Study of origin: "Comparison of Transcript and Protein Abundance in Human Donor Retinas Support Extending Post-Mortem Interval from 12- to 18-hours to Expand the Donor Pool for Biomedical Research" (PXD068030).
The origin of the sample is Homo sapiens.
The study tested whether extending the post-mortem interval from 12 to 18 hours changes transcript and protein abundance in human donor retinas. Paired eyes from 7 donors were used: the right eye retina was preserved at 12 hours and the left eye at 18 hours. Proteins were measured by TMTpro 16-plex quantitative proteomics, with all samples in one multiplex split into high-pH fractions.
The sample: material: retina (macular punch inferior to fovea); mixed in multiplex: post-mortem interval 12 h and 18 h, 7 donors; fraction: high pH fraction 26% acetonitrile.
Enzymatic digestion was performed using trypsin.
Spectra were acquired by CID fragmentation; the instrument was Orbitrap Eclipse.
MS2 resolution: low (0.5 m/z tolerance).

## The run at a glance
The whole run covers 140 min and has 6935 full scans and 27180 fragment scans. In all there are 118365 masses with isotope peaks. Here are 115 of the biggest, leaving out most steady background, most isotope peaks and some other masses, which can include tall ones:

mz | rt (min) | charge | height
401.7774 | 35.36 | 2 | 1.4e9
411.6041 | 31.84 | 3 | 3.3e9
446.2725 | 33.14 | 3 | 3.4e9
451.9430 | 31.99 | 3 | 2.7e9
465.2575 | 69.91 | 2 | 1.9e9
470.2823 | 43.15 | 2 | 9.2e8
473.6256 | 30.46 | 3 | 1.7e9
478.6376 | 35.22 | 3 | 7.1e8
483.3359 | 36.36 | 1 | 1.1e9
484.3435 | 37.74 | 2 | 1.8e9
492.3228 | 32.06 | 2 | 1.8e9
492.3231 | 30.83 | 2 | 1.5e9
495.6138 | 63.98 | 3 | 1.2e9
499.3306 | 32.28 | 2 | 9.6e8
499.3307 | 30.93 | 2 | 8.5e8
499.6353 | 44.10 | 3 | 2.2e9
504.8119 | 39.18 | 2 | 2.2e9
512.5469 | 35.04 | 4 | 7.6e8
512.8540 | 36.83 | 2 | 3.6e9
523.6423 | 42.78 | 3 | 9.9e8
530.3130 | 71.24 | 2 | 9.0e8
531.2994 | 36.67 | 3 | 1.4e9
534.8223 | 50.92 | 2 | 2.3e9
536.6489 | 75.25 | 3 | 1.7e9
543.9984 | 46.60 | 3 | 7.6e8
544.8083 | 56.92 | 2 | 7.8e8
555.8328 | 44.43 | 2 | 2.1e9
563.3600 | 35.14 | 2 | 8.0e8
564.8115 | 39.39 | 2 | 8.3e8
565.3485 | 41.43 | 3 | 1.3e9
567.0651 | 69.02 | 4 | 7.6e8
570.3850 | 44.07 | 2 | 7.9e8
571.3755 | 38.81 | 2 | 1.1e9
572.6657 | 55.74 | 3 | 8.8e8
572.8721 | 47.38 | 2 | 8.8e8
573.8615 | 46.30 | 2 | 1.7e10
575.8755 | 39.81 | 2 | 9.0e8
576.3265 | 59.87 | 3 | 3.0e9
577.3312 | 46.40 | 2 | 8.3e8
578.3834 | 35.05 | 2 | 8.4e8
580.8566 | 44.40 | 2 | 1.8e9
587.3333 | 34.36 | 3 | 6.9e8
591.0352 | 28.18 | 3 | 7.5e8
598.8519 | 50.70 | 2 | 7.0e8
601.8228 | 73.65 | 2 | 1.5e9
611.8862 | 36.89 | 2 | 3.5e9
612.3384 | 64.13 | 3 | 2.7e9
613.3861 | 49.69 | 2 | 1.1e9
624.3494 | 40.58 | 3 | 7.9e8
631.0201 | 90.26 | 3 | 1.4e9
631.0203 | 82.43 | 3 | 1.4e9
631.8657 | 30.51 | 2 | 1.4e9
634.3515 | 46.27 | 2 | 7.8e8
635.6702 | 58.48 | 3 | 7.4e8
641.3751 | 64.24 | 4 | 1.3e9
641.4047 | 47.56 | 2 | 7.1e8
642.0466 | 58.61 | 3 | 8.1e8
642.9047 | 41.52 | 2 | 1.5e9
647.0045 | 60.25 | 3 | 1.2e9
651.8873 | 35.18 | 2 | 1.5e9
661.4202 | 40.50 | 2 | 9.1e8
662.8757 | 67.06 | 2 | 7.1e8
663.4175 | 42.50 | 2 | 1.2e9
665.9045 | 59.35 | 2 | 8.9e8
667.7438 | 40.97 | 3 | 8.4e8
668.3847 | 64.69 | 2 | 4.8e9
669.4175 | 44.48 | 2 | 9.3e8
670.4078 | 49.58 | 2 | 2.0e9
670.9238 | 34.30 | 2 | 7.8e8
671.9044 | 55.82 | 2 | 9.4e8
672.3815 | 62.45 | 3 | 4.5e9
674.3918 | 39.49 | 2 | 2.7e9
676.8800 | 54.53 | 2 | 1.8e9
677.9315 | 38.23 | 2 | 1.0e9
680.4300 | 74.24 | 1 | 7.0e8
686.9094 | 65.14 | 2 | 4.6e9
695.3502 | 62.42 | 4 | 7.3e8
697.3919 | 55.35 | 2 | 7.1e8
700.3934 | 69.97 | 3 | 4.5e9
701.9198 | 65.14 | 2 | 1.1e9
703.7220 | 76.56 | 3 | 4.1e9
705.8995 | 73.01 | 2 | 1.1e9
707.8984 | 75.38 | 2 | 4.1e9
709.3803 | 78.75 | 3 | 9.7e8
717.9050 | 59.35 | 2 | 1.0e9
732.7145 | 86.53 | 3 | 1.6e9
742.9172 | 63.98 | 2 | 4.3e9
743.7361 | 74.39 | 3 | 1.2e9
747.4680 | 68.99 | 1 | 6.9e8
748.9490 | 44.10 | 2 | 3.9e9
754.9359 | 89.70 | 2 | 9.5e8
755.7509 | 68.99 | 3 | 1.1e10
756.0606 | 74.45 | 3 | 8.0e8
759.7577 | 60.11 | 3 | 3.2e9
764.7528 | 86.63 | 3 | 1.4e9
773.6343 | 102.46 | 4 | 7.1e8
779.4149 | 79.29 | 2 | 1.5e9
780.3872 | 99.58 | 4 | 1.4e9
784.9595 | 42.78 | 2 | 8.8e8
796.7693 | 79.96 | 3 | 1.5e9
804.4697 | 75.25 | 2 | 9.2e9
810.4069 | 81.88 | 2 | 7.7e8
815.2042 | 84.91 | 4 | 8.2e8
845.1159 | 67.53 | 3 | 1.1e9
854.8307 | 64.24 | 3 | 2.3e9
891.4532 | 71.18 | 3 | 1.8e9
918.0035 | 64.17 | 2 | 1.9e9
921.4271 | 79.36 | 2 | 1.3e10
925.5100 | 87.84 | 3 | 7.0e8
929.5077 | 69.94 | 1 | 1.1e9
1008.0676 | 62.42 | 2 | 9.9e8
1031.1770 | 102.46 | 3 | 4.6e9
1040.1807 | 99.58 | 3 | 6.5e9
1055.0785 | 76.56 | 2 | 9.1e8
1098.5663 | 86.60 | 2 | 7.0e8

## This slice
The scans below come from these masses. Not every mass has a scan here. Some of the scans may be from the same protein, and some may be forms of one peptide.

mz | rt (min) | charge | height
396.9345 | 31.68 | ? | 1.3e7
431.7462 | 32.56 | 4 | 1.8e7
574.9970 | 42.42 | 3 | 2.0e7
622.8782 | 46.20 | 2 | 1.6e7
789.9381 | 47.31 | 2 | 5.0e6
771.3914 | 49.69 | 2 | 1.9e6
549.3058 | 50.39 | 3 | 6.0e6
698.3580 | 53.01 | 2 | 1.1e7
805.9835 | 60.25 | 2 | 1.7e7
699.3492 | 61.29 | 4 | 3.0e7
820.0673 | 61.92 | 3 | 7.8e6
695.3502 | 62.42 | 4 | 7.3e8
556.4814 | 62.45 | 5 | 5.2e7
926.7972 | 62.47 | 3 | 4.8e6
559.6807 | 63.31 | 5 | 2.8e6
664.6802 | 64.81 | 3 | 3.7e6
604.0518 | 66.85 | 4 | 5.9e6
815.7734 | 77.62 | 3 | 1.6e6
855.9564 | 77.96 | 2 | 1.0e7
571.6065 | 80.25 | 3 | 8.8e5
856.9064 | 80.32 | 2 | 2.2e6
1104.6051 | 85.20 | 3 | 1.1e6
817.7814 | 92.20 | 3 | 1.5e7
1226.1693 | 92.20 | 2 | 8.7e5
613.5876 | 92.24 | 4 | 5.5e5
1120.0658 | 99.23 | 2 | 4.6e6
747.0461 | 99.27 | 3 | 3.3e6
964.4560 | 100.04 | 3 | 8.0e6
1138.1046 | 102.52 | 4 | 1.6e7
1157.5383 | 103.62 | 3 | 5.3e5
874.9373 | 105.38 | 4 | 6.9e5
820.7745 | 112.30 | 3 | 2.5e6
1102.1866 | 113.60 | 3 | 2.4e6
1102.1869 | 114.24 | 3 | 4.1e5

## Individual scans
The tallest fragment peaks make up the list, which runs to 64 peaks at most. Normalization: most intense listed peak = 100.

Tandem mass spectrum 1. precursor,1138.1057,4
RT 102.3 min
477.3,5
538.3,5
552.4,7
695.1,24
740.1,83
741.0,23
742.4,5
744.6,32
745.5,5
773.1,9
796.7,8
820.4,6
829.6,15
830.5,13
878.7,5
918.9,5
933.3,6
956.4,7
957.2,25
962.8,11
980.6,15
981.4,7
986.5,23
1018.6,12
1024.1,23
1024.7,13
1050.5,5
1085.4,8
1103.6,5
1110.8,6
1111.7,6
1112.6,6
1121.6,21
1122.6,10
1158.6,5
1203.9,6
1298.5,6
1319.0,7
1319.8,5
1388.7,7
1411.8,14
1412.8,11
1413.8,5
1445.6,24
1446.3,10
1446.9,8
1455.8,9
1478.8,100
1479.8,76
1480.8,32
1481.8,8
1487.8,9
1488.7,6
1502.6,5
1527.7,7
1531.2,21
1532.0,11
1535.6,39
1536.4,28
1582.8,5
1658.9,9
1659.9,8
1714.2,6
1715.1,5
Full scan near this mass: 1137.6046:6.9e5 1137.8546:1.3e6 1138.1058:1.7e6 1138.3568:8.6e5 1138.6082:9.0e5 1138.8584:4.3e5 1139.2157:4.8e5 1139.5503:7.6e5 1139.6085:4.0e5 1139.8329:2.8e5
Peak annotations: y9^2+ 695.1; y26^2+ 1531.2; b13 1658.9; y9 1388.7; y19^2+ 1203.9; y6^2+ 538.3; b8 1158.6
Top candidate: (+304.21)-VQAQEGQLTTQGLMPLGSQESSDSLAAEIVTPEIREK(+304.21)
Assignment confidence: low, 60%
Other candidates: -

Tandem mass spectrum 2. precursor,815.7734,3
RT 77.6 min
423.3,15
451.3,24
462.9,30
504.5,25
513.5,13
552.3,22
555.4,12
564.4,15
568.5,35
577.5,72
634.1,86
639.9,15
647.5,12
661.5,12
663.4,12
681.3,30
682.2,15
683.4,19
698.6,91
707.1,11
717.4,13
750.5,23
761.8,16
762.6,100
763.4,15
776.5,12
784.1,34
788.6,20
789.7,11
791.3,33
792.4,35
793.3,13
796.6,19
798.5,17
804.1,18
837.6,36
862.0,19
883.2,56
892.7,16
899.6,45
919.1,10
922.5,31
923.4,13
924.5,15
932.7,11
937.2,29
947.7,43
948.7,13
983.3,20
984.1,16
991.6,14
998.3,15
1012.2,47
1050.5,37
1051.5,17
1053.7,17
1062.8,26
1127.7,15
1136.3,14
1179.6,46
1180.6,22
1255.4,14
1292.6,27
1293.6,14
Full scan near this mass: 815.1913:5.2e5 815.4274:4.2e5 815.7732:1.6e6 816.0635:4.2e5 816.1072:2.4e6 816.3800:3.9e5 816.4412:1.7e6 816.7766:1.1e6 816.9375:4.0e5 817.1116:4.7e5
Peak annotations: b10^2+ 762.6; b9^2+ 698.6; b8^2+ 634.1; b7^2+ 577.5; b12^2+ 883.2; b14^2+ 1012.2; y9 1179.6; b13^2+ 947.7; y8 1050.5; y6-NH3 792.4; y7 922.5; y5 681.3; b5^2+ 462.9; y10 1292.6; b15^2+ 1062.8; y4 552.3; y9 isotope 1180.6; b4 796.6; b3 683.4; y8 isotope 1051.5; b15-H2O^2+ 1053.7; b5 924.5; y3 423.3; y5 isotope 682.2; y10 isotope 1293.6; b16^2+ 1136.3; y6-NH3 isotope 793.3; b6^2+ 513.5; y7 isotope 923.4; b2 555.4
Top candidate: (+304.21)-HLQLQTQLEQLQEETFR
Assignment confidence: high, 99%
Other candidates: -

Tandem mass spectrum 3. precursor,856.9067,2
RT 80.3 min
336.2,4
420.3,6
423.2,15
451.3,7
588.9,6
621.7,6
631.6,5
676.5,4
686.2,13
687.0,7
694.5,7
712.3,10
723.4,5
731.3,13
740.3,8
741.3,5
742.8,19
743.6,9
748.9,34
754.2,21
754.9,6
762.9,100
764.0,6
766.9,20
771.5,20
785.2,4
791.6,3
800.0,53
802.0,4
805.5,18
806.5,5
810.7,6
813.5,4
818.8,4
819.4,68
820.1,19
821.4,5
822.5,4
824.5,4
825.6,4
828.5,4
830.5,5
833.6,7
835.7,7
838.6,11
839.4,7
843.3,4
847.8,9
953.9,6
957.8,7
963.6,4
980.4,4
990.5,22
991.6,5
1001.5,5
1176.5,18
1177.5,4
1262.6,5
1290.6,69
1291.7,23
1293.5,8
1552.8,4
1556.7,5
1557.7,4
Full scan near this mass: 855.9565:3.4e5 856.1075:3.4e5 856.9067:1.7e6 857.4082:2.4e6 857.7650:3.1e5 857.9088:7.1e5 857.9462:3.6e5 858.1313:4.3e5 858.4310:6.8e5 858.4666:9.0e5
Peak annotations: b9^2+ 762.9; b7 1290.6; b10^2+ 819.4; b7 isotope 1291.7; b5 990.5; b6 1176.5; y4 423.2; b3 712.3; p-H2O^2+ 847.8; y10 1293.5; b3-H2O 694.5; b1 420.3; a7 1262.6; b5 isotope 991.6; y6 723.4; y8 1001.5; b6 isotope 1177.5
Top candidate: (+304.21)-DYEFMWNPHLG
Assignment confidence: high, 99%
Other candidates: -

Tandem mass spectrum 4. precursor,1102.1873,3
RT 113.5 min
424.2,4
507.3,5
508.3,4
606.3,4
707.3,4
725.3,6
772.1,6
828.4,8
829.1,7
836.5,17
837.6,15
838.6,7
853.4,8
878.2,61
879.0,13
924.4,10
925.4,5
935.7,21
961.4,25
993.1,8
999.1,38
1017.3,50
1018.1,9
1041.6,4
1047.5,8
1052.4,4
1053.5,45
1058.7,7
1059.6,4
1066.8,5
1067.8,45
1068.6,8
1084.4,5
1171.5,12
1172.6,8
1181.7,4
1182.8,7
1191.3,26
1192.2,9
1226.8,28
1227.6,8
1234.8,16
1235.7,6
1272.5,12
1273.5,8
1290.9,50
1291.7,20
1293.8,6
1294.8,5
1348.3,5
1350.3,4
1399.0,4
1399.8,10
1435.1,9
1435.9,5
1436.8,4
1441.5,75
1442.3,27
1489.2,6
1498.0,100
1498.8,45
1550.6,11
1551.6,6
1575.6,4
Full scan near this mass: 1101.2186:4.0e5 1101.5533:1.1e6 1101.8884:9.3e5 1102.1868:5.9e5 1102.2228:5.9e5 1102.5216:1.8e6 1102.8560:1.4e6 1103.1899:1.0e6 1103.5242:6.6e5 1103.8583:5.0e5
Peak annotations: b22^2+ 1498.0; b21^2+ 1441.5; b12^2+ 878.2; b19^2+ 1290.9; b14^2+ 1017.3; b15^2+ 1067.8; b18^2+ 1226.8; b17^2+ 1191.3; b13^2+ 935.7; y6-NH3 836.5; y10 1272.5; y9 1171.5; y12 1550.6; y7 924.4; y9 isotope 1172.6; b11^2+ 828.4; y10 isotope 1273.5; y6 853.4; y5 725.3; b10^2+ 772.1; y12 isotope 1551.6; y8 1084.4; y7 isotope 925.4; b20^2+ 1348.3; y3 424.2
Top candidate: (+304.21)-EIGLWFHPEELVDYTSC(+57.02)AQN(+0.98)WIYE
Assignment confidence: fairly high, 90%
Other candidates: (+304.21)-EIGLWFHPEELVDYTSC(+57.02)AQ(+0.98)NWIYE, very low, 5%
Same sequence; the site is what is uncertain.

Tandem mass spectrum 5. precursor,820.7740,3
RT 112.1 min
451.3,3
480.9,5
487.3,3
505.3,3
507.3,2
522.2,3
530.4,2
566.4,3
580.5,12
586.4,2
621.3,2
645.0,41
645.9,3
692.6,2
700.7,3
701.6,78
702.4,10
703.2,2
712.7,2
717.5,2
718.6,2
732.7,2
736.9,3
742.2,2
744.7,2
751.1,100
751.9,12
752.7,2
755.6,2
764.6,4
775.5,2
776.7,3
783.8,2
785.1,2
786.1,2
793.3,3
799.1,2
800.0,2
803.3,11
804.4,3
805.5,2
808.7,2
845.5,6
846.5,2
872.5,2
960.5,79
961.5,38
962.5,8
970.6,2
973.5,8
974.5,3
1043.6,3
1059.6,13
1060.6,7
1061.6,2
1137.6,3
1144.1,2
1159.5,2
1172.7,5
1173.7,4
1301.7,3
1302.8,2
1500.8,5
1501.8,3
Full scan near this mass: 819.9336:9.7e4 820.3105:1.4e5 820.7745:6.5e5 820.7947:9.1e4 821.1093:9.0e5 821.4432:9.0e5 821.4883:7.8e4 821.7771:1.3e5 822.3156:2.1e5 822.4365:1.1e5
Peak annotations: b10^2+ 751.1; y8 960.5; b9^2+ 701.6; b8^2+ 645.0; y8 isotope 961.5; y9 1059.6; b7^2+ 580.5; b6 973.5; y9 isotope 1060.6; b5 845.5; b10 1500.8; y10 1172.7; y8^2+ 480.9; y10 isotope 1173.7; y4-NH3 505.3; b6 isotope 974.5; b10 isotope 1501.8; b15^2+ 1043.6; y11 1301.7; y4 522.2; b4 717.5; b2 507.3; y5 621.3; y11 isotope 1302.8
Top candidate: (+304.21)-SDPLQQWELVPIEVFEAR
Assignment confidence: high, 99%
Other candidates: -

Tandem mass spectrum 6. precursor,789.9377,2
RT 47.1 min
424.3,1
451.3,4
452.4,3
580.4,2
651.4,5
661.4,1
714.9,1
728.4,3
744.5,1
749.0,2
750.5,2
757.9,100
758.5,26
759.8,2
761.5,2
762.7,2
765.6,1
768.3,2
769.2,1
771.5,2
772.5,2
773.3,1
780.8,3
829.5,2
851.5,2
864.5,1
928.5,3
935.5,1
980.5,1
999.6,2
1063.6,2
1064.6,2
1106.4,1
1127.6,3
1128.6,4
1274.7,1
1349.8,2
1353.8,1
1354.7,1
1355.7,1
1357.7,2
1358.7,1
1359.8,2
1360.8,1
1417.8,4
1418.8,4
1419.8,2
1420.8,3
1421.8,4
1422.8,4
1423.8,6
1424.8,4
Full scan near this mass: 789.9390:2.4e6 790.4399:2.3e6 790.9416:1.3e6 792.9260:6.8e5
Peak annotations: y3 651.4; y1 451.3; b7 1128.6; b5 928.5; y7 1127.6; b3 728.4; y2 580.4; b6 999.6; b4 829.5
Top candidate: (+304.21)-FM(+15.99)ETVAEK(+304.21)
Assignment confidence: fairly high, 90%
Other candidates: -

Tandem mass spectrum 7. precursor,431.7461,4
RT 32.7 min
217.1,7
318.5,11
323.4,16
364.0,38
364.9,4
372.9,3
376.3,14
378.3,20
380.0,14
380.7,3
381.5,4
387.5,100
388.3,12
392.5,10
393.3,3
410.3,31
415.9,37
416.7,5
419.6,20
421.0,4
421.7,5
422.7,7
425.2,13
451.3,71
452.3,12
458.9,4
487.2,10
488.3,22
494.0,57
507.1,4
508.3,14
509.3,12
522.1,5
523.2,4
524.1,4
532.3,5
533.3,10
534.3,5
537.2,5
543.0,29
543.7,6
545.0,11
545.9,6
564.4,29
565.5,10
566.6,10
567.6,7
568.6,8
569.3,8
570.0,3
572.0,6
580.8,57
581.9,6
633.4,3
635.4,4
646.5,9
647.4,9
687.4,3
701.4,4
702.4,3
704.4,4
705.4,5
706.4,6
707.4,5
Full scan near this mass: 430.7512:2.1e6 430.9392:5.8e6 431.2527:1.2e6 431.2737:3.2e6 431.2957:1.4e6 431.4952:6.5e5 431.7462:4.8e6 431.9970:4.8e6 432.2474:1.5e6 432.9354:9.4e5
Peak annotations: y1 451.3; b8^2+ 580.8; y7^3+ 364.0; y2 564.4; b6^2+ 488.3; b5^2+ 419.6; y1 isotope 452.3; y7^2+ 545.0; y2 isotope 565.5; y6^2+ 487.2; y3 635.4
Top candidate: (+304.21)-PFSN(+0.98)SHNALK(+304.21)
Assignment confidence: fairly high, 90%
Other candidates: -

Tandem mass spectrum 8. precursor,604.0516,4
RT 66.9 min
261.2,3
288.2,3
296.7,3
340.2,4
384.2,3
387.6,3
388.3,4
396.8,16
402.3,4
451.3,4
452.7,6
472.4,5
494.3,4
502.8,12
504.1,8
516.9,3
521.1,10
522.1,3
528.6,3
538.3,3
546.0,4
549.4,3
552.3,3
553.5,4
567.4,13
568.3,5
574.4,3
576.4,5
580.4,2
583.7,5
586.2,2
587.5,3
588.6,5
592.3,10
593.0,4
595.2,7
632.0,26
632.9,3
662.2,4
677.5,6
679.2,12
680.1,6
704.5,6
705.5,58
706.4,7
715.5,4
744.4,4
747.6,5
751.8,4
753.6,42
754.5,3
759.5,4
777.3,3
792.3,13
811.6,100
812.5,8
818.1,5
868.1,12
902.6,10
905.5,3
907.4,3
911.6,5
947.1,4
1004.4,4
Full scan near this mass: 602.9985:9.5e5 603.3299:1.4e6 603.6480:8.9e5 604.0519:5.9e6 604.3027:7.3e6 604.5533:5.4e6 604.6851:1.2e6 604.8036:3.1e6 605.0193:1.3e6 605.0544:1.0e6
Peak annotations: b11^2+ 811.6; b9^2+ 705.5; b17^3+ or b10^2+ 753.6; b8^2+ or y11-H2O^2+ 632.0; y7^2+ 396.8; y7 792.3; b7^2+ or y10-H2O^2+ 567.4; y9^2+ 502.8; y6 679.2; b12^2+ 868.1; y4 521.1; y5 592.3; b13-H2O^2+ 902.6; y4-NH3 504.1; y6 isotope 680.1; y10^2+ 576.4; b14^2+ 947.1; y9 1004.4; y6-NH3 662.2; y8 907.4; y4 isotope 522.1; b2 574.4
Top candidate: (+304.21)-LRFPAEDEFPDLSAHNNH
Assignment confidence: high, 99%
Other candidates: -

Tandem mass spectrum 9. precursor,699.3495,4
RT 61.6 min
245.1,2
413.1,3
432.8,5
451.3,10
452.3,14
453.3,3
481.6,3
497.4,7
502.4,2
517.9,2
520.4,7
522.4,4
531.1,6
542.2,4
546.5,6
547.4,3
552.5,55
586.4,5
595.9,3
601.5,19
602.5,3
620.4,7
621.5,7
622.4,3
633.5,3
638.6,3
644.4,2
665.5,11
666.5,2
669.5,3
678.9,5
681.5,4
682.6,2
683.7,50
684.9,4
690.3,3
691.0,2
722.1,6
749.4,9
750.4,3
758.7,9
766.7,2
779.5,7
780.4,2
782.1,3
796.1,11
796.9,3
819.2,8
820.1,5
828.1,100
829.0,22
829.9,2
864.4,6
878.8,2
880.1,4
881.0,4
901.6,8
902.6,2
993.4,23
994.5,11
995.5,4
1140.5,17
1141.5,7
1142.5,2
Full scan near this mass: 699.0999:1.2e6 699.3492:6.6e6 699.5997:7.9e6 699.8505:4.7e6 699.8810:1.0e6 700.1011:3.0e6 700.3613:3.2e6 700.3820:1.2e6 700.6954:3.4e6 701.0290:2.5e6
Peak annotations: y12^2+ 828.1; y12^3+ 552.5; b6 993.4; y13^3+ 601.5; b7 1140.5; b1 452.3; b6 isotope 994.5; y9^2+ 665.5; y1 451.3; b4 749.4; b17^3+ 758.7; y12-H2O^2+ or y12-NH3^2+ 819.2; y13^2+ 901.6; b7 isotope 1141.5; b3 620.4; y11^2+ 779.5; b5 864.4; y10^2+ 722.1; y2 522.4; b4 isotope 750.4; b1 isotope 453.3; y3 669.5
Top candidate: (+304.21)-FPAEDEFPDLSAHNNHM(+15.99)AK(+304.21)
Assignment confidence: high, 99%
Other candidates: -

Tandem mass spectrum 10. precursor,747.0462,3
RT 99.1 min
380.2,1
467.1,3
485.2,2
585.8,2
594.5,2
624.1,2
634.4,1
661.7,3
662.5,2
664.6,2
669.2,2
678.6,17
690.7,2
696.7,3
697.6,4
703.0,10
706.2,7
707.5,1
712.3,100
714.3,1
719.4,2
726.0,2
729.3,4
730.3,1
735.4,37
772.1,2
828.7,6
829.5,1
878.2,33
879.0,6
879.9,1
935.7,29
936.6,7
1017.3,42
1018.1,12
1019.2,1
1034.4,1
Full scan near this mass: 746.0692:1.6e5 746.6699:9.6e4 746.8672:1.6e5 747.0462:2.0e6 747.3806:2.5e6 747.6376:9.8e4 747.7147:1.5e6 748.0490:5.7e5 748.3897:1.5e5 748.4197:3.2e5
Relative to scan 4, the neutral mass is about 1065.42 Da lighter. The peaks in common include scan 4's b10^2+, b11^2+, b12^2+, b13^2+ and b14^2+. Moved by the same mass: that scan's y12 to 485.2 (y4 here).
Peak annotations: b14^2+ 1017.3; b12^2+ 878.2; b13^2+ 935.7; b11^2+ 828.7; y4-H2O 467.1; b7^2+ 594.5; b10^2+ 772.1; y4 485.2
Top candidate: (+304.21)-EIGLWFHPEELVDYTS
Assignment confidence: high, 99%
Other candidates: -

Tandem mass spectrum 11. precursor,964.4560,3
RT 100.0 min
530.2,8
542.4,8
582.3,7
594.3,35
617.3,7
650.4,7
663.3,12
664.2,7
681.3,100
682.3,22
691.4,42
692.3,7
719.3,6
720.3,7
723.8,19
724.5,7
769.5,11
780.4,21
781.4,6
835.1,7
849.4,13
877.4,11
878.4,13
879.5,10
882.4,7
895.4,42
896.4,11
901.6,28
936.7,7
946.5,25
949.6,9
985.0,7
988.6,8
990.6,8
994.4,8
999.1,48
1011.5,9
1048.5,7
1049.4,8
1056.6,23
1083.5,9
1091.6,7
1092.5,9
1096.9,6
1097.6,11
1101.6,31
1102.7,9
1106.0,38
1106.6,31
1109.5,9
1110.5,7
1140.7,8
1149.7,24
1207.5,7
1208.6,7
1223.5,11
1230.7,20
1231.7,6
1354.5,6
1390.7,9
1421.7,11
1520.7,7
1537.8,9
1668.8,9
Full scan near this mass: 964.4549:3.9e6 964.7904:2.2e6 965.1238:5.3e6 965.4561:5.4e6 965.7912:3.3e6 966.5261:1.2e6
Peak annotations: y6 681.3; b15^2+ 999.1; b4 691.4; y8 895.4; b17^2+ 1106.0; y5 594.3; b8 1101.6; b6 901.6; b18^2+ 1149.7; b16^2+ 1056.6; y6 isotope 682.3; y7 780.4; b9 1230.7; y8-NH3 878.4; y6-H2O 663.3; y8-H2O 877.4; y11 1223.5; y8 isotope 896.4; b11^2+ 769.5; b12 1668.8; y10 1109.5; b10 1390.7; b8 isotope 1102.7; b14^2+ 949.6; b11 1537.8; b7 988.6; y9 994.4; b18-H2O^2+ 1140.7; b4 isotope 692.3; y10 isotope 1110.5; b12^2+ 835.1; y12 1354.5; b9 isotope 1231.7; y7 isotope 781.4
Top candidate: (+304.21)-ASDLPLSIEC(+57.02)FMNDVDVSGTM(+15.99)NR
Assignment confidence: high, 99%
Other candidates: -

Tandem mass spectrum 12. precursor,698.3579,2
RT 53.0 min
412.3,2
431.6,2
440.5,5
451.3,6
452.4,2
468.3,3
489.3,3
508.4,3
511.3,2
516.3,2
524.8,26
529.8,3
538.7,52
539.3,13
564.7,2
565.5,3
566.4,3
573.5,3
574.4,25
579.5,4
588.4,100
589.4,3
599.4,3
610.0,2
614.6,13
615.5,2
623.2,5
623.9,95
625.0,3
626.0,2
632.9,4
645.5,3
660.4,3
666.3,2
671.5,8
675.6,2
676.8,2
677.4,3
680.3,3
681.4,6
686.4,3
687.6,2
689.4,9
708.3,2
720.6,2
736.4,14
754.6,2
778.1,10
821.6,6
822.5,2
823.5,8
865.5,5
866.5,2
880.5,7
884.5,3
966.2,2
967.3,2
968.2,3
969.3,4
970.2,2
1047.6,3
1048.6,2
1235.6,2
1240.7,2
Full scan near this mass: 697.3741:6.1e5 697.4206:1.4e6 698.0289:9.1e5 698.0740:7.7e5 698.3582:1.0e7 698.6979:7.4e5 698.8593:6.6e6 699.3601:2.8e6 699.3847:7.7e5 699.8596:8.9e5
Peak annotations: b8^2+ 588.4; b9^2+ 623.9; b7^2+ 538.7; b3 736.4; p-H2O^2+ 689.4; b4 823.5; b5 880.5; b2 599.4; b1 468.3; y7 660.4; y5 516.3
Top candidate: (+304.21)-YMHSGPVVAM
Assignment confidence: high, 99%
Other candidates: -

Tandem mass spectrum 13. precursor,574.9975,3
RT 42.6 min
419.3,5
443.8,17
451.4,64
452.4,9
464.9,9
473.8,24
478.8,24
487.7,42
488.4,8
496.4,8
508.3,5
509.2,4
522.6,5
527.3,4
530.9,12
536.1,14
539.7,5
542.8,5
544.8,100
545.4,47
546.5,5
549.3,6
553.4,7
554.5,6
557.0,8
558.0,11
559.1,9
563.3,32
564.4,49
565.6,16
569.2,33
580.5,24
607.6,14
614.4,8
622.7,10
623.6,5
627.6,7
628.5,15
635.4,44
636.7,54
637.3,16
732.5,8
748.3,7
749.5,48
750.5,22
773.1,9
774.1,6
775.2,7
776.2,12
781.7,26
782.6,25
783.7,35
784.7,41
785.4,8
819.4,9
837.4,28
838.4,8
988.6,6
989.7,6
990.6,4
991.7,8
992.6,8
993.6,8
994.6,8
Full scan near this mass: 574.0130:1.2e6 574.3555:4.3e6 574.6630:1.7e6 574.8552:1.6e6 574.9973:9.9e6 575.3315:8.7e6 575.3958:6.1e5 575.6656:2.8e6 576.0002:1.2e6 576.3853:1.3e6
Compared with scan 7, the neutral mass is about 0.98 Da lighter. The peaks in common include that scan's b5^2+, b8^2+, y1, y2 and y3.
Peak annotations: b7^2+ or y7^2+ 544.8; y1 451.4; b9^2+ 636.7; y2 564.4; y4 749.5; y3 635.4; b6^2+ or y6^2+ 487.7; p-H2O^3+ 569.2; b5 837.4; b8^2+ 580.5; y5^2+ 443.8; y1 isotope 452.4; b5-H2O 819.4; b4-H2O or y4-NH3 732.5; b5 isotope 838.4; b2 549.3; b5^2+ 419.3
Top candidate: (+304.21)-PFSNSHNALK(+304.21)
Assignment confidence: high, 99%
Other candidates: -

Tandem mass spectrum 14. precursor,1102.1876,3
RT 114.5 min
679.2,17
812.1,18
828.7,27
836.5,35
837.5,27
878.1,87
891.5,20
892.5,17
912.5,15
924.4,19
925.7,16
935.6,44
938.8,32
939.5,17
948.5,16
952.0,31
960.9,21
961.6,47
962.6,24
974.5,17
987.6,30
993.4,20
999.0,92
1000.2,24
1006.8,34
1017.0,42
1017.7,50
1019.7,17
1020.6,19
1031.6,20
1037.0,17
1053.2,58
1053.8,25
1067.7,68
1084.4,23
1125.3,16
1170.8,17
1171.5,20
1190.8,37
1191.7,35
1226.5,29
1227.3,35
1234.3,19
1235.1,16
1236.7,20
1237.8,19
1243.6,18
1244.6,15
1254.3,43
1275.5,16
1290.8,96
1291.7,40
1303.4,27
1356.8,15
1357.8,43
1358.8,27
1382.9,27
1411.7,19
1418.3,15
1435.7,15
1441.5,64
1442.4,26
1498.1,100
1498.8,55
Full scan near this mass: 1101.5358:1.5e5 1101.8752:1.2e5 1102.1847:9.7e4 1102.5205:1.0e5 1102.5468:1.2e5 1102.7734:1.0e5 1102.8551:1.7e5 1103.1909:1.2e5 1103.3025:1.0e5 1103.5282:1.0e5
The same precursor as scan 4. Shared peaks include scan 4's b15^2+, b18^2+, b19^2+, b21^2+, b22^2+, y7, y8 and y9.
Peak annotations: b22^2+ 1498.1; b19^2+ 1290.8; b12^2+ 878.1; b15^2+ 1067.7; b21^2+ 1441.5; b13^2+ 935.6; b14^2+ 1017.0; b18^2+ 1226.5; b11^2+ 828.7; y8 1084.4; y9 1171.5; y7 924.4; y11 1435.7
Top candidate: (+304.21)-EIGLWFHPEELVDYTSC(+57.02)AQN(+0.98)WIYE
Assignment confidence: medium, 75%
Other candidates: (+304.21)-EIGLWFHPEELVDYTSC(+57.02)AQ(+0.98)NWIYE, very low, 10%
Same sequence; the site is what is uncertain.

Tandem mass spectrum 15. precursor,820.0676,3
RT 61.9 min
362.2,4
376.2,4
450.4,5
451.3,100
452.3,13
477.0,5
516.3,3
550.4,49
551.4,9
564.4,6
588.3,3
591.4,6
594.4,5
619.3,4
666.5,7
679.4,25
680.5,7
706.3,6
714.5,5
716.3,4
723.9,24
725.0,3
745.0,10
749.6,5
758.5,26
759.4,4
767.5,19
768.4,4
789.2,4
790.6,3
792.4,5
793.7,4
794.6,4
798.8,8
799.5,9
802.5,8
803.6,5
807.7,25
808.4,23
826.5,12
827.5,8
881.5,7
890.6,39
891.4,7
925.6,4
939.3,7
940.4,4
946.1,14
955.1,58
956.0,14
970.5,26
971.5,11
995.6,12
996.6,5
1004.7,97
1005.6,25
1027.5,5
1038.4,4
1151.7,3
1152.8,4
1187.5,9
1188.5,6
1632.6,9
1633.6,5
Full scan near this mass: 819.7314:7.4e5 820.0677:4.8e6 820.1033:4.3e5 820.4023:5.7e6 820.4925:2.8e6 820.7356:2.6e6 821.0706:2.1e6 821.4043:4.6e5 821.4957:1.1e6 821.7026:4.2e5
Peak annotations: y1 451.3; b16^2+ 1004.7; b15^2+ 955.1; y2 550.4; b14^2+ 890.6; b12-H2O^2+ 758.5; b6 970.5; y3 679.4; b13-H2O^2+ 807.7; b11^2+ 723.9; b12^2+ 767.5; b15-H2O^2+ 946.1; y1 isotope 452.3; y4 826.5; b16-H2O^2+ or y6-NH3 995.6; b6 isotope 971.5; y11^2+ 745.0; b8 1187.5; y2 isotope 551.4; b13 1632.6; y4 isotope 827.5; y3 isotope 680.5; b10^2+ 666.5; b14-H2O^2+ 881.5; a3 591.4; y7^2+ 564.4; b4 706.3; b8 isotope 1188.5; b7 1027.5; b13 isotope 1633.6; b8^2+ 594.4; b1 362.2; b3 619.3; y10^2+ 716.3; y5 925.6
Top candidate: (+304.21)-GPC(+57.02)STYGC(+57.02)GSDSVFEVK(+304.21)
Assignment confidence: high, 99%
Other candidates: -

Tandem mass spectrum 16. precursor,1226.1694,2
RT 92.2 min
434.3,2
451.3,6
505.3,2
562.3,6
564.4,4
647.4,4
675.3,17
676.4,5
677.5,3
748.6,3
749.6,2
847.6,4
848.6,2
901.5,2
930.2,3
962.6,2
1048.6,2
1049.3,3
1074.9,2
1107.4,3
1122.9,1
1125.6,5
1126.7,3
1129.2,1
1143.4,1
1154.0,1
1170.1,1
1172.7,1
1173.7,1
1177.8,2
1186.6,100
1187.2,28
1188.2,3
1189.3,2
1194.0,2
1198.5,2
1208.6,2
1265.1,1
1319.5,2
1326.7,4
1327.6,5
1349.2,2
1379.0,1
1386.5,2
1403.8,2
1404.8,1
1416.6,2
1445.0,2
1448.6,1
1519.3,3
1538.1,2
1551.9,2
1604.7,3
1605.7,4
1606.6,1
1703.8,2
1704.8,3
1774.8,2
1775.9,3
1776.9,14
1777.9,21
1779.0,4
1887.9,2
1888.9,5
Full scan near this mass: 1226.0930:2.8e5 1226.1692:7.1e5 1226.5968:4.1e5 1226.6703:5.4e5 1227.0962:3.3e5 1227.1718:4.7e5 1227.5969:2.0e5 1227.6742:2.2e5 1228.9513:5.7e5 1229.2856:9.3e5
Peak annotations: b4 675.3; y12 1776.9; b3 562.3; y1 451.3; b4 isotope 676.4; y7 1125.6; y5 847.6; b9 1326.7; a4 647.4; y2 564.4; y4 748.6; y3 677.5; b11 1604.7; y7 isotope 1126.7; b13 1774.8; b14 1887.9; y5 isotope 848.6; b12 1703.8; b6 901.5; y6 962.6; y4 isotope 749.6; b7 1048.6
Top candidate: (+304.21)-EAGIPEFYDYDVALIK(+304.21)
Assignment confidence: high, 99%
Other candidates: -

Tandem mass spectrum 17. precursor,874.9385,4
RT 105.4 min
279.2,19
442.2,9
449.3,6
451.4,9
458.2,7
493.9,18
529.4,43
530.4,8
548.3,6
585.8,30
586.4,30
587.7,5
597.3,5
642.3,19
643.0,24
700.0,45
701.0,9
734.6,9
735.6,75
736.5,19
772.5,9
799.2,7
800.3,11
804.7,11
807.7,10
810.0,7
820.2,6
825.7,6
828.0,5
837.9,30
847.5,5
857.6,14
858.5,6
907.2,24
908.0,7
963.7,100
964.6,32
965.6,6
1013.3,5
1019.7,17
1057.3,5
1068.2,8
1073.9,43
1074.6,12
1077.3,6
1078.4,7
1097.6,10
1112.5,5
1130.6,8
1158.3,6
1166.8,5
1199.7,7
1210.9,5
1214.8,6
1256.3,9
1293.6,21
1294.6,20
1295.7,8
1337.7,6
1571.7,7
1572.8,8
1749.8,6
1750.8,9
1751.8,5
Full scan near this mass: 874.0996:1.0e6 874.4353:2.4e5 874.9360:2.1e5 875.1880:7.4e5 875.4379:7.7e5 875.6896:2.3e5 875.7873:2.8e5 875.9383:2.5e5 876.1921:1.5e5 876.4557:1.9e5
Peak annotations: b16^2+ 963.7; b12^2+ 735.6; b11^2+ 700.0; b8^2+ 529.4; b9^2+ 585.8; b15^2+ 907.2; a3 or b10^2+ 642.3; y2 279.2; b7^2+ 493.9; y3 or b1 442.2; y5 734.6; y13 isotope 1572.8; y13 1571.7; b6^2+ 458.2; y8 1077.3; b21^2+ 1210.9
Top candidate: (+304.21)-HLDSSAAAIIDAPMDIPGLNLSQQEYYPY
Assignment confidence: fairly high, 90%
Other candidates: -

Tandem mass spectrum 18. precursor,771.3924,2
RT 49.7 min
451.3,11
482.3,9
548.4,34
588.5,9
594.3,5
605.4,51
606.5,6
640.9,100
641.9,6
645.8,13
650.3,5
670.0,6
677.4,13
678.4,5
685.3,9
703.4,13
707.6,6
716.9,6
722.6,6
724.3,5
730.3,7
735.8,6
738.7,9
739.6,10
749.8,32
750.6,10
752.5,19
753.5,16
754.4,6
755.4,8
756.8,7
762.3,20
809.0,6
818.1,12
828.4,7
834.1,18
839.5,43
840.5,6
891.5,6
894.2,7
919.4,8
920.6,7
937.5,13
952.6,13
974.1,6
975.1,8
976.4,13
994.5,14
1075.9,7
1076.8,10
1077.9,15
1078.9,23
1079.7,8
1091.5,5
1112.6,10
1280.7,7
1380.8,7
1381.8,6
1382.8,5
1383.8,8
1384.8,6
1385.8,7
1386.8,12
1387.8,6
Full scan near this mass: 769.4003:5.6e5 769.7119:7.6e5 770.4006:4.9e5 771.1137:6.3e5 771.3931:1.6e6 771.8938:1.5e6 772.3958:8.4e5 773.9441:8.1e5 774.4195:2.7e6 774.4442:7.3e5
Peak annotations: y9^2+ 640.9; y3 605.4; y5 839.5; y2 548.4; y4 752.5; b9 994.5; b8 937.5; b6 703.4; b9-H2O 976.4; y6 952.6; y1 451.3; y7 1112.6; b6-H2O 685.3; b8-H2O 919.4; y9 1280.7; y5 isotope 840.5; y3 isotope 606.5; b10 1091.5
Top candidate: C(+57.02)TPAC(+57.02)ISFGPK(+304.21)
Assignment confidence: high, 99%
Other candidates: -

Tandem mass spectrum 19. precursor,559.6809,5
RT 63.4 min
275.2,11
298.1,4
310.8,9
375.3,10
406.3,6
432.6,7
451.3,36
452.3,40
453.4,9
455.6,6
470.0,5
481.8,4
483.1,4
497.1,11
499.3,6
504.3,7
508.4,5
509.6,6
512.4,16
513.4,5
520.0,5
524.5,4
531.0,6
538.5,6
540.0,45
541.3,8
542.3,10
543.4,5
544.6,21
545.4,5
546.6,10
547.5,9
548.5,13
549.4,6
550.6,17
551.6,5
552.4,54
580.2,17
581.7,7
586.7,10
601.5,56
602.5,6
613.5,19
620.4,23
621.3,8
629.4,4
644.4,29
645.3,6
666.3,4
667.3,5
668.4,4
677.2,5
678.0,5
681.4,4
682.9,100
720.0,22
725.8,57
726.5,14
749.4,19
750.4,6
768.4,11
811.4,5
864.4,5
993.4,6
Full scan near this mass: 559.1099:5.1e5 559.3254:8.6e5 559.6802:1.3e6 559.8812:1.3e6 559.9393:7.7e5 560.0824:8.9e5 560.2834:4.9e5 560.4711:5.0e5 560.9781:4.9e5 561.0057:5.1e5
The same neutral mass as scan 9, in a different charge state, but 2 min later. Shared peaks include scan 9's b1, b3, b4, b5, b6, y1, y12^3+ and y13^3+.
Peak annotations: y15^3+ 682.9; y16^3+ 725.8; y13^3+ 601.5; y12^3+ 552.4; b1 452.3; y1 451.3; y14^3+ 644.4; b3 620.4; b4 749.4; b2^2+ 275.2; b4^2+ 375.3; b1 isotope 453.4; b3^2+ 310.8; b3 isotope 621.3; y2-H2O 504.3; b6 993.4; b4 isotope 750.4; b5 864.4
Top candidate: (+304.21)-FPAEDEFPDLSAHNNHM(+15.99)AK(+304.21)
Assignment confidence: high, 98%
Other candidates: -

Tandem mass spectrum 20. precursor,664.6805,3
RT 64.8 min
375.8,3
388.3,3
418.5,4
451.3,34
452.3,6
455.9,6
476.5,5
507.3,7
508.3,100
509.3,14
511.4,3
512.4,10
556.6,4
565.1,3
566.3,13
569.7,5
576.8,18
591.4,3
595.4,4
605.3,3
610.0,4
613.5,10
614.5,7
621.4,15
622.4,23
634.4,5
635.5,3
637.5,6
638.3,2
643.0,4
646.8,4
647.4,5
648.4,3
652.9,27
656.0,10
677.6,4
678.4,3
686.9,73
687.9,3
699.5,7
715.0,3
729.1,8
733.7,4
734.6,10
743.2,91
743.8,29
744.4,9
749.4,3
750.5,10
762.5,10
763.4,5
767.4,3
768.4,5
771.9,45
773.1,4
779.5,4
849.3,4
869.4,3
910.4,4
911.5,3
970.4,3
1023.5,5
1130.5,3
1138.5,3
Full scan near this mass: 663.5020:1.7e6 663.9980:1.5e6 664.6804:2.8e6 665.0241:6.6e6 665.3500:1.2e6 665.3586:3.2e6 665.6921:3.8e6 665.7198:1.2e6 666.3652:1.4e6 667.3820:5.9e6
Peak annotations: y2 508.3; b11^2+ 743.2; y1 451.3; y2 isotope 509.3; b6^2+ 512.4; b8^2+ 613.5; y5-NH3 750.5; b12-H2O^2+ 762.5; y1 isotope 452.3; b6 1023.5; y4-H2O 634.4; b5 910.4; y3 595.4; y5-H2O 749.4; b5 isotope 911.5; y5 767.4; b7 1138.5
Top candidate: (+304.21)-IMVDM(+15.99)LDSDGSGK(+304.21)
Assignment confidence: medium, 65%
Other candidates: (+304.21)-IM(+15.99)VDMLDSDGSGK(+304.21), very low, 35%
Same sequence; the site is what is uncertain.

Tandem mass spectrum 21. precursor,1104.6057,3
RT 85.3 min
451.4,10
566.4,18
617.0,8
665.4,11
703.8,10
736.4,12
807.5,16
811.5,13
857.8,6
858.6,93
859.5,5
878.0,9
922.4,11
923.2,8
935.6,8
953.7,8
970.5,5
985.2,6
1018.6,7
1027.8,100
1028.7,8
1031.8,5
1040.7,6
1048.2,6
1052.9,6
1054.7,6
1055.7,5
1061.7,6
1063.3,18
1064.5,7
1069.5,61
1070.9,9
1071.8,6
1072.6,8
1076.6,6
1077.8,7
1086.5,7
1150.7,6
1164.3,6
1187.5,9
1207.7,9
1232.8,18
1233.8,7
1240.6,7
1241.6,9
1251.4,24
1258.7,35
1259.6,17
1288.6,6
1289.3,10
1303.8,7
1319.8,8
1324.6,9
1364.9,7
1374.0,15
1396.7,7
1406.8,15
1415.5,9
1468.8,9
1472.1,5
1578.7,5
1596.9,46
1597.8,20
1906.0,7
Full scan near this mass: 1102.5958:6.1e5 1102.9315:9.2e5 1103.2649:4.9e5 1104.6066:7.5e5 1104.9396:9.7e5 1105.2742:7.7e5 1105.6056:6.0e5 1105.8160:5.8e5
Peak annotations: y17^2+ 1027.8; y14^2+ 858.6; b16 1596.9; b13 1258.7; y22^2+ 1251.4; b16 isotope 1597.8; y18^2+ 1063.3; y2 566.4; y9 1232.8; b13 isotope 1259.6; y5 807.5; b28^2+ 1374.0; y11 1406.8; b8 811.5; y4 736.4; y15^2+ 922.4; y3 665.4; y11^2+ 703.8; y1 451.4; y25^2+ 1415.5; b12 1187.5; y21^2+ 1207.7; b13-NH3 1241.6; b27^2+ 1324.6; b15 1468.8; b11 1072.6; b19^2+ 953.7; y9^2+ 617.0; y6 935.6; y10 1319.8; y17-H2O^2+ 1018.6; b19 1906.0; b13-H2O 1240.6; y9 isotope 1233.8; y20^2+ 1164.3; b21^2+ 1040.7; y26^2+ 1472.1
Top candidate: NAIAITNISSSDAPLQPLVSSPSLQAAVDK(+304.21)
Assignment confidence: high, 99%
Other candidates: -

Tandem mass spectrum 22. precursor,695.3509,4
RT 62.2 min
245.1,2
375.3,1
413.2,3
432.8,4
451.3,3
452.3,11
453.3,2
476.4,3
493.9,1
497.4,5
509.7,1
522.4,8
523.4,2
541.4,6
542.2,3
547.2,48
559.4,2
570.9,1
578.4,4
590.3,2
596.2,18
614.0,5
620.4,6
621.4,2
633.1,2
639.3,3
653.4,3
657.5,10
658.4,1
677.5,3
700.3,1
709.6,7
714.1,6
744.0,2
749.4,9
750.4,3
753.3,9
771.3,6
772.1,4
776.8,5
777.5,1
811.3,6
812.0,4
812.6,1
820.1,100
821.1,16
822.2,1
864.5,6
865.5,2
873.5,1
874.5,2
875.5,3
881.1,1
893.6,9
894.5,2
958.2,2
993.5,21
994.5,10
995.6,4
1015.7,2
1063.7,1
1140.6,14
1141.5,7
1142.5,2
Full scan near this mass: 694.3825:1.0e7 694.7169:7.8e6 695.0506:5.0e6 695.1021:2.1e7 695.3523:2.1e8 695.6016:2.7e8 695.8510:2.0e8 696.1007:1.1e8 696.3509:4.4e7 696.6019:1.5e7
Compared with scan 19, the neutral mass is about 15.99 Da lighter. Recurring here: that scan's b1, b3, b4, b5, b6 and y1. Moved by the same mass, divided by the ion's charge: that scan's y12^3+ to 547.2, y13^3+ to 596.2.
Peak annotations: y12^2+ 820.1; y12^3+ 547.2; b6 993.5; y13^3+ 596.2; b7 1140.6; b1 452.3; y9^2+ 657.5; b6 isotope 994.5; b17^3+ 753.3; y13^2+ 893.6; b4 749.4; y2 522.4; b7 isotope 1141.5; b3 620.4; b5 864.5; y10^2+ 714.1; y8^2+ 614.0; y7^2+ 578.4; y1 451.3; y3 653.4; b4 isotope 750.4; b5 isotope 865.5; b1 isotope 453.3; b3 isotope 621.4; y2 isotope 523.4
Top candidate: (+304.21)-FPAEDEFPDLSAHNNHMAK(+304.21)
Assignment confidence: high, 99%
Other candidates: -

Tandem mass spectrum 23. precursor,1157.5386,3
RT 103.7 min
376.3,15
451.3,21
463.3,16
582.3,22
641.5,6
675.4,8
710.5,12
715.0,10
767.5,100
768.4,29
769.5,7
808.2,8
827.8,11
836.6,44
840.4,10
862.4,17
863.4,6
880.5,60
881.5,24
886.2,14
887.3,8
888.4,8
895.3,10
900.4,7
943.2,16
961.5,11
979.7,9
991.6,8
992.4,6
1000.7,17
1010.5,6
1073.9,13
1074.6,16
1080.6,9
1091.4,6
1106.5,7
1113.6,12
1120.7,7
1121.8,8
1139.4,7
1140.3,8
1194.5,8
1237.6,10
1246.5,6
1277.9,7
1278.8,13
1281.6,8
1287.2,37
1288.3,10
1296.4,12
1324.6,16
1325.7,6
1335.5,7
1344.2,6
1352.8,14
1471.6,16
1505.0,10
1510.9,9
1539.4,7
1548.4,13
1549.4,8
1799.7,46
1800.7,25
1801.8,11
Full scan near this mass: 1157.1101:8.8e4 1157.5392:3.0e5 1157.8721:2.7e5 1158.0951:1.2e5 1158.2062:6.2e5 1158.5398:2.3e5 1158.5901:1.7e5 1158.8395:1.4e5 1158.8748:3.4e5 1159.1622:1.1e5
Peak annotations: y4 767.5; y5 880.5; b13 1799.7; y13^2+ 836.6; b21-H2O^2+ 1287.2; y4 isotope 768.4; b13 isotope 1800.7; y5 isotope 881.5; y2 582.3; y1 451.3; y16^2+ 1000.7; y15^2+ 943.2; b2 463.3; b9 1324.6; b10 1471.6; b1 376.3; y14^2+ 886.2; b22^2+ 1352.8; y25^2+ 1548.4; y17^2+ 1073.9; y3 710.5; b21^2+ 1296.4; y6-H2O 961.5; b20-H2O^2+ 1237.6; b6 895.3; y10^2+ 715.0; y24^2+ 1505.0; b25^2+ 1510.9; y6 979.7; y7 1080.6; y12^2+ 808.2; b4 675.4; y16-H2O^2+ 991.6; b18^2+ 1139.4; y25-H2O^2+ 1539.4; b13^2+ 900.4; b7 1010.5; b20^2+ 1246.5; b9 isotope 1325.7; y9^2+ 641.5
Top candidate: (+304.21)-ASPDGYDC(+47.98)YFDNVGGEFSNTVIGQMK(+304.21)
Assignment confidence: fairly high, 85%
Other candidates: -

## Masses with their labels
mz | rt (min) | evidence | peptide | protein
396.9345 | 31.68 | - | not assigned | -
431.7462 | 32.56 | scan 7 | (+304.21)-PFSN(+0.98)SHNALK(+304.21) | CKB
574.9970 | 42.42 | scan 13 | (+304.21)-PFSNSHNALK(+304.21) | CKB
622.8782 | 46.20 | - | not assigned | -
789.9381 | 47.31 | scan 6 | (+304.21)-FM(+15.99)ETVAEK(+304.21) | CLU
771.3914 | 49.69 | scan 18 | C(+57.02)TPAC(+57.02)ISFGPK(+304.21) | HSPA4
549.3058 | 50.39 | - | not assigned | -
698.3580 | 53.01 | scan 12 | (+304.21)-YMHSGPVVAM | NME1 (or a close relative)
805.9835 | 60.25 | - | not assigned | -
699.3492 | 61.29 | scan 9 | (+304.21)-FPAEDEFPDLSAHNNHM(+15.99)AK(+304.21) | CKB
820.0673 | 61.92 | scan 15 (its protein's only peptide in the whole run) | (+304.21)-GPC(+57.02)STYGC(+57.02)GSDSVFEVK(+304.21) | PLSCR4 (rests on one peptide)
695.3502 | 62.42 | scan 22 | (+304.21)-FPAEDEFPDLSAHNNHMAK(+304.21) | CKB
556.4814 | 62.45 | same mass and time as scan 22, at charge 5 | (+304.21)-FPAEDEFPDLSAHNNHMAK(+304.21) | CKB
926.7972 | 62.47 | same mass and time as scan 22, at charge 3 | (+304.21)-FPAEDEFPDLSAHNNHMAK(+304.21) | CKB
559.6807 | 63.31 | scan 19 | (+304.21)-FPAEDEFPDLSAHNNHM(+15.99)AK(+304.21) | CKB
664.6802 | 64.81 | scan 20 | (+304.21)-IMVDM(+15.99)LDSDGSGK(+304.21) (site uncertain) | CAPN2
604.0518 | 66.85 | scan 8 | (+304.21)-LRFPAEDEFPDLSAHNNH | CKB
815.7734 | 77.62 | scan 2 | (+304.21)-HLQLQTQLEQLQEETFR | HOOK3
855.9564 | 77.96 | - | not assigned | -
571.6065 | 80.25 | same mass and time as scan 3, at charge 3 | (+304.21)-DYEFMWNPHLG | CKB
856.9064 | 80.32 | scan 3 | (+304.21)-DYEFMWNPHLG | CKB
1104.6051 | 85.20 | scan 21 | NAIAITNISSSDAPLQPLVSSPSLQAAVDK(+304.21) | SMAP1
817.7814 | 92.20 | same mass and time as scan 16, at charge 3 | (+304.21)-EAGIPEFYDYDVALIK(+304.21) | CFB
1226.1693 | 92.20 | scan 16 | (+304.21)-EAGIPEFYDYDVALIK(+304.21) | CFB
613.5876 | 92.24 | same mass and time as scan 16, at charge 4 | (+304.21)-EAGIPEFYDYDVALIK(+304.21) | CFB
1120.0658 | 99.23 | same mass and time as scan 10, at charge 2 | (+304.21)-EIGLWFHPEELVDYTS | NME1
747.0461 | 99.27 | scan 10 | (+304.21)-EIGLWFHPEELVDYTS | NME1
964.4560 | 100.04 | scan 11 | (+304.21)-ASDLPLSIEC(+57.02)FMNDVDVSGTM(+15.99)NR | HSPA4
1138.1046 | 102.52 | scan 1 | (+304.21)-VQAQEGQLTTQGLMPLGSQESSDSLAAEIVTPEIREK(+304.21) (uncertain) | HOOK3, if the peptide is right
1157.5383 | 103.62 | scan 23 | (+304.21)-ASPDGYDC(+47.98)YFDNVGGEFSNTVIGQMK(+304.21) | PTGR1
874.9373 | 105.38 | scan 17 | (+304.21)-HLDSSAAAIIDAPMDIPGLNLSQQEYYPY | ATP6V1C1
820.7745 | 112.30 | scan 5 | (+304.21)-SDPLQQWELVPIEVFEAR | SBF1
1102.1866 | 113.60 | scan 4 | (+304.21)-EIGLWFHPEELVDYTSC(+57.02)AQN(+0.98)WIYE (site uncertain) | NME1
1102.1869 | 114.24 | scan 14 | (+304.21)-EIGLWFHPEELVDYTSC(+57.02)AQN(+0.98)WIYE (site uncertain) | NME1

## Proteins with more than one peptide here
- Scans 3, 7, 8, 9, 13, 19 and 22: 4 peptides of Creatine kinase B-type (CKB, P12277). These scans cover residues 2-32 and 268-278 of its 381 residues.
- Scans 4, 10, 12 and 14: 3 peptides of Nucleoside diphosphate kinase A (NME1, P15531). These scans cover residues 67-76 and 129-152 of its 152 residues. 1 of the peptides could also come from a close relative.
- Scans 11 and 18: 2 peptides of Heat shock 70 kDa protein 4 (HSPA4, P34932). These scans cover residues 34-44 and 281-303 of its 840 residues.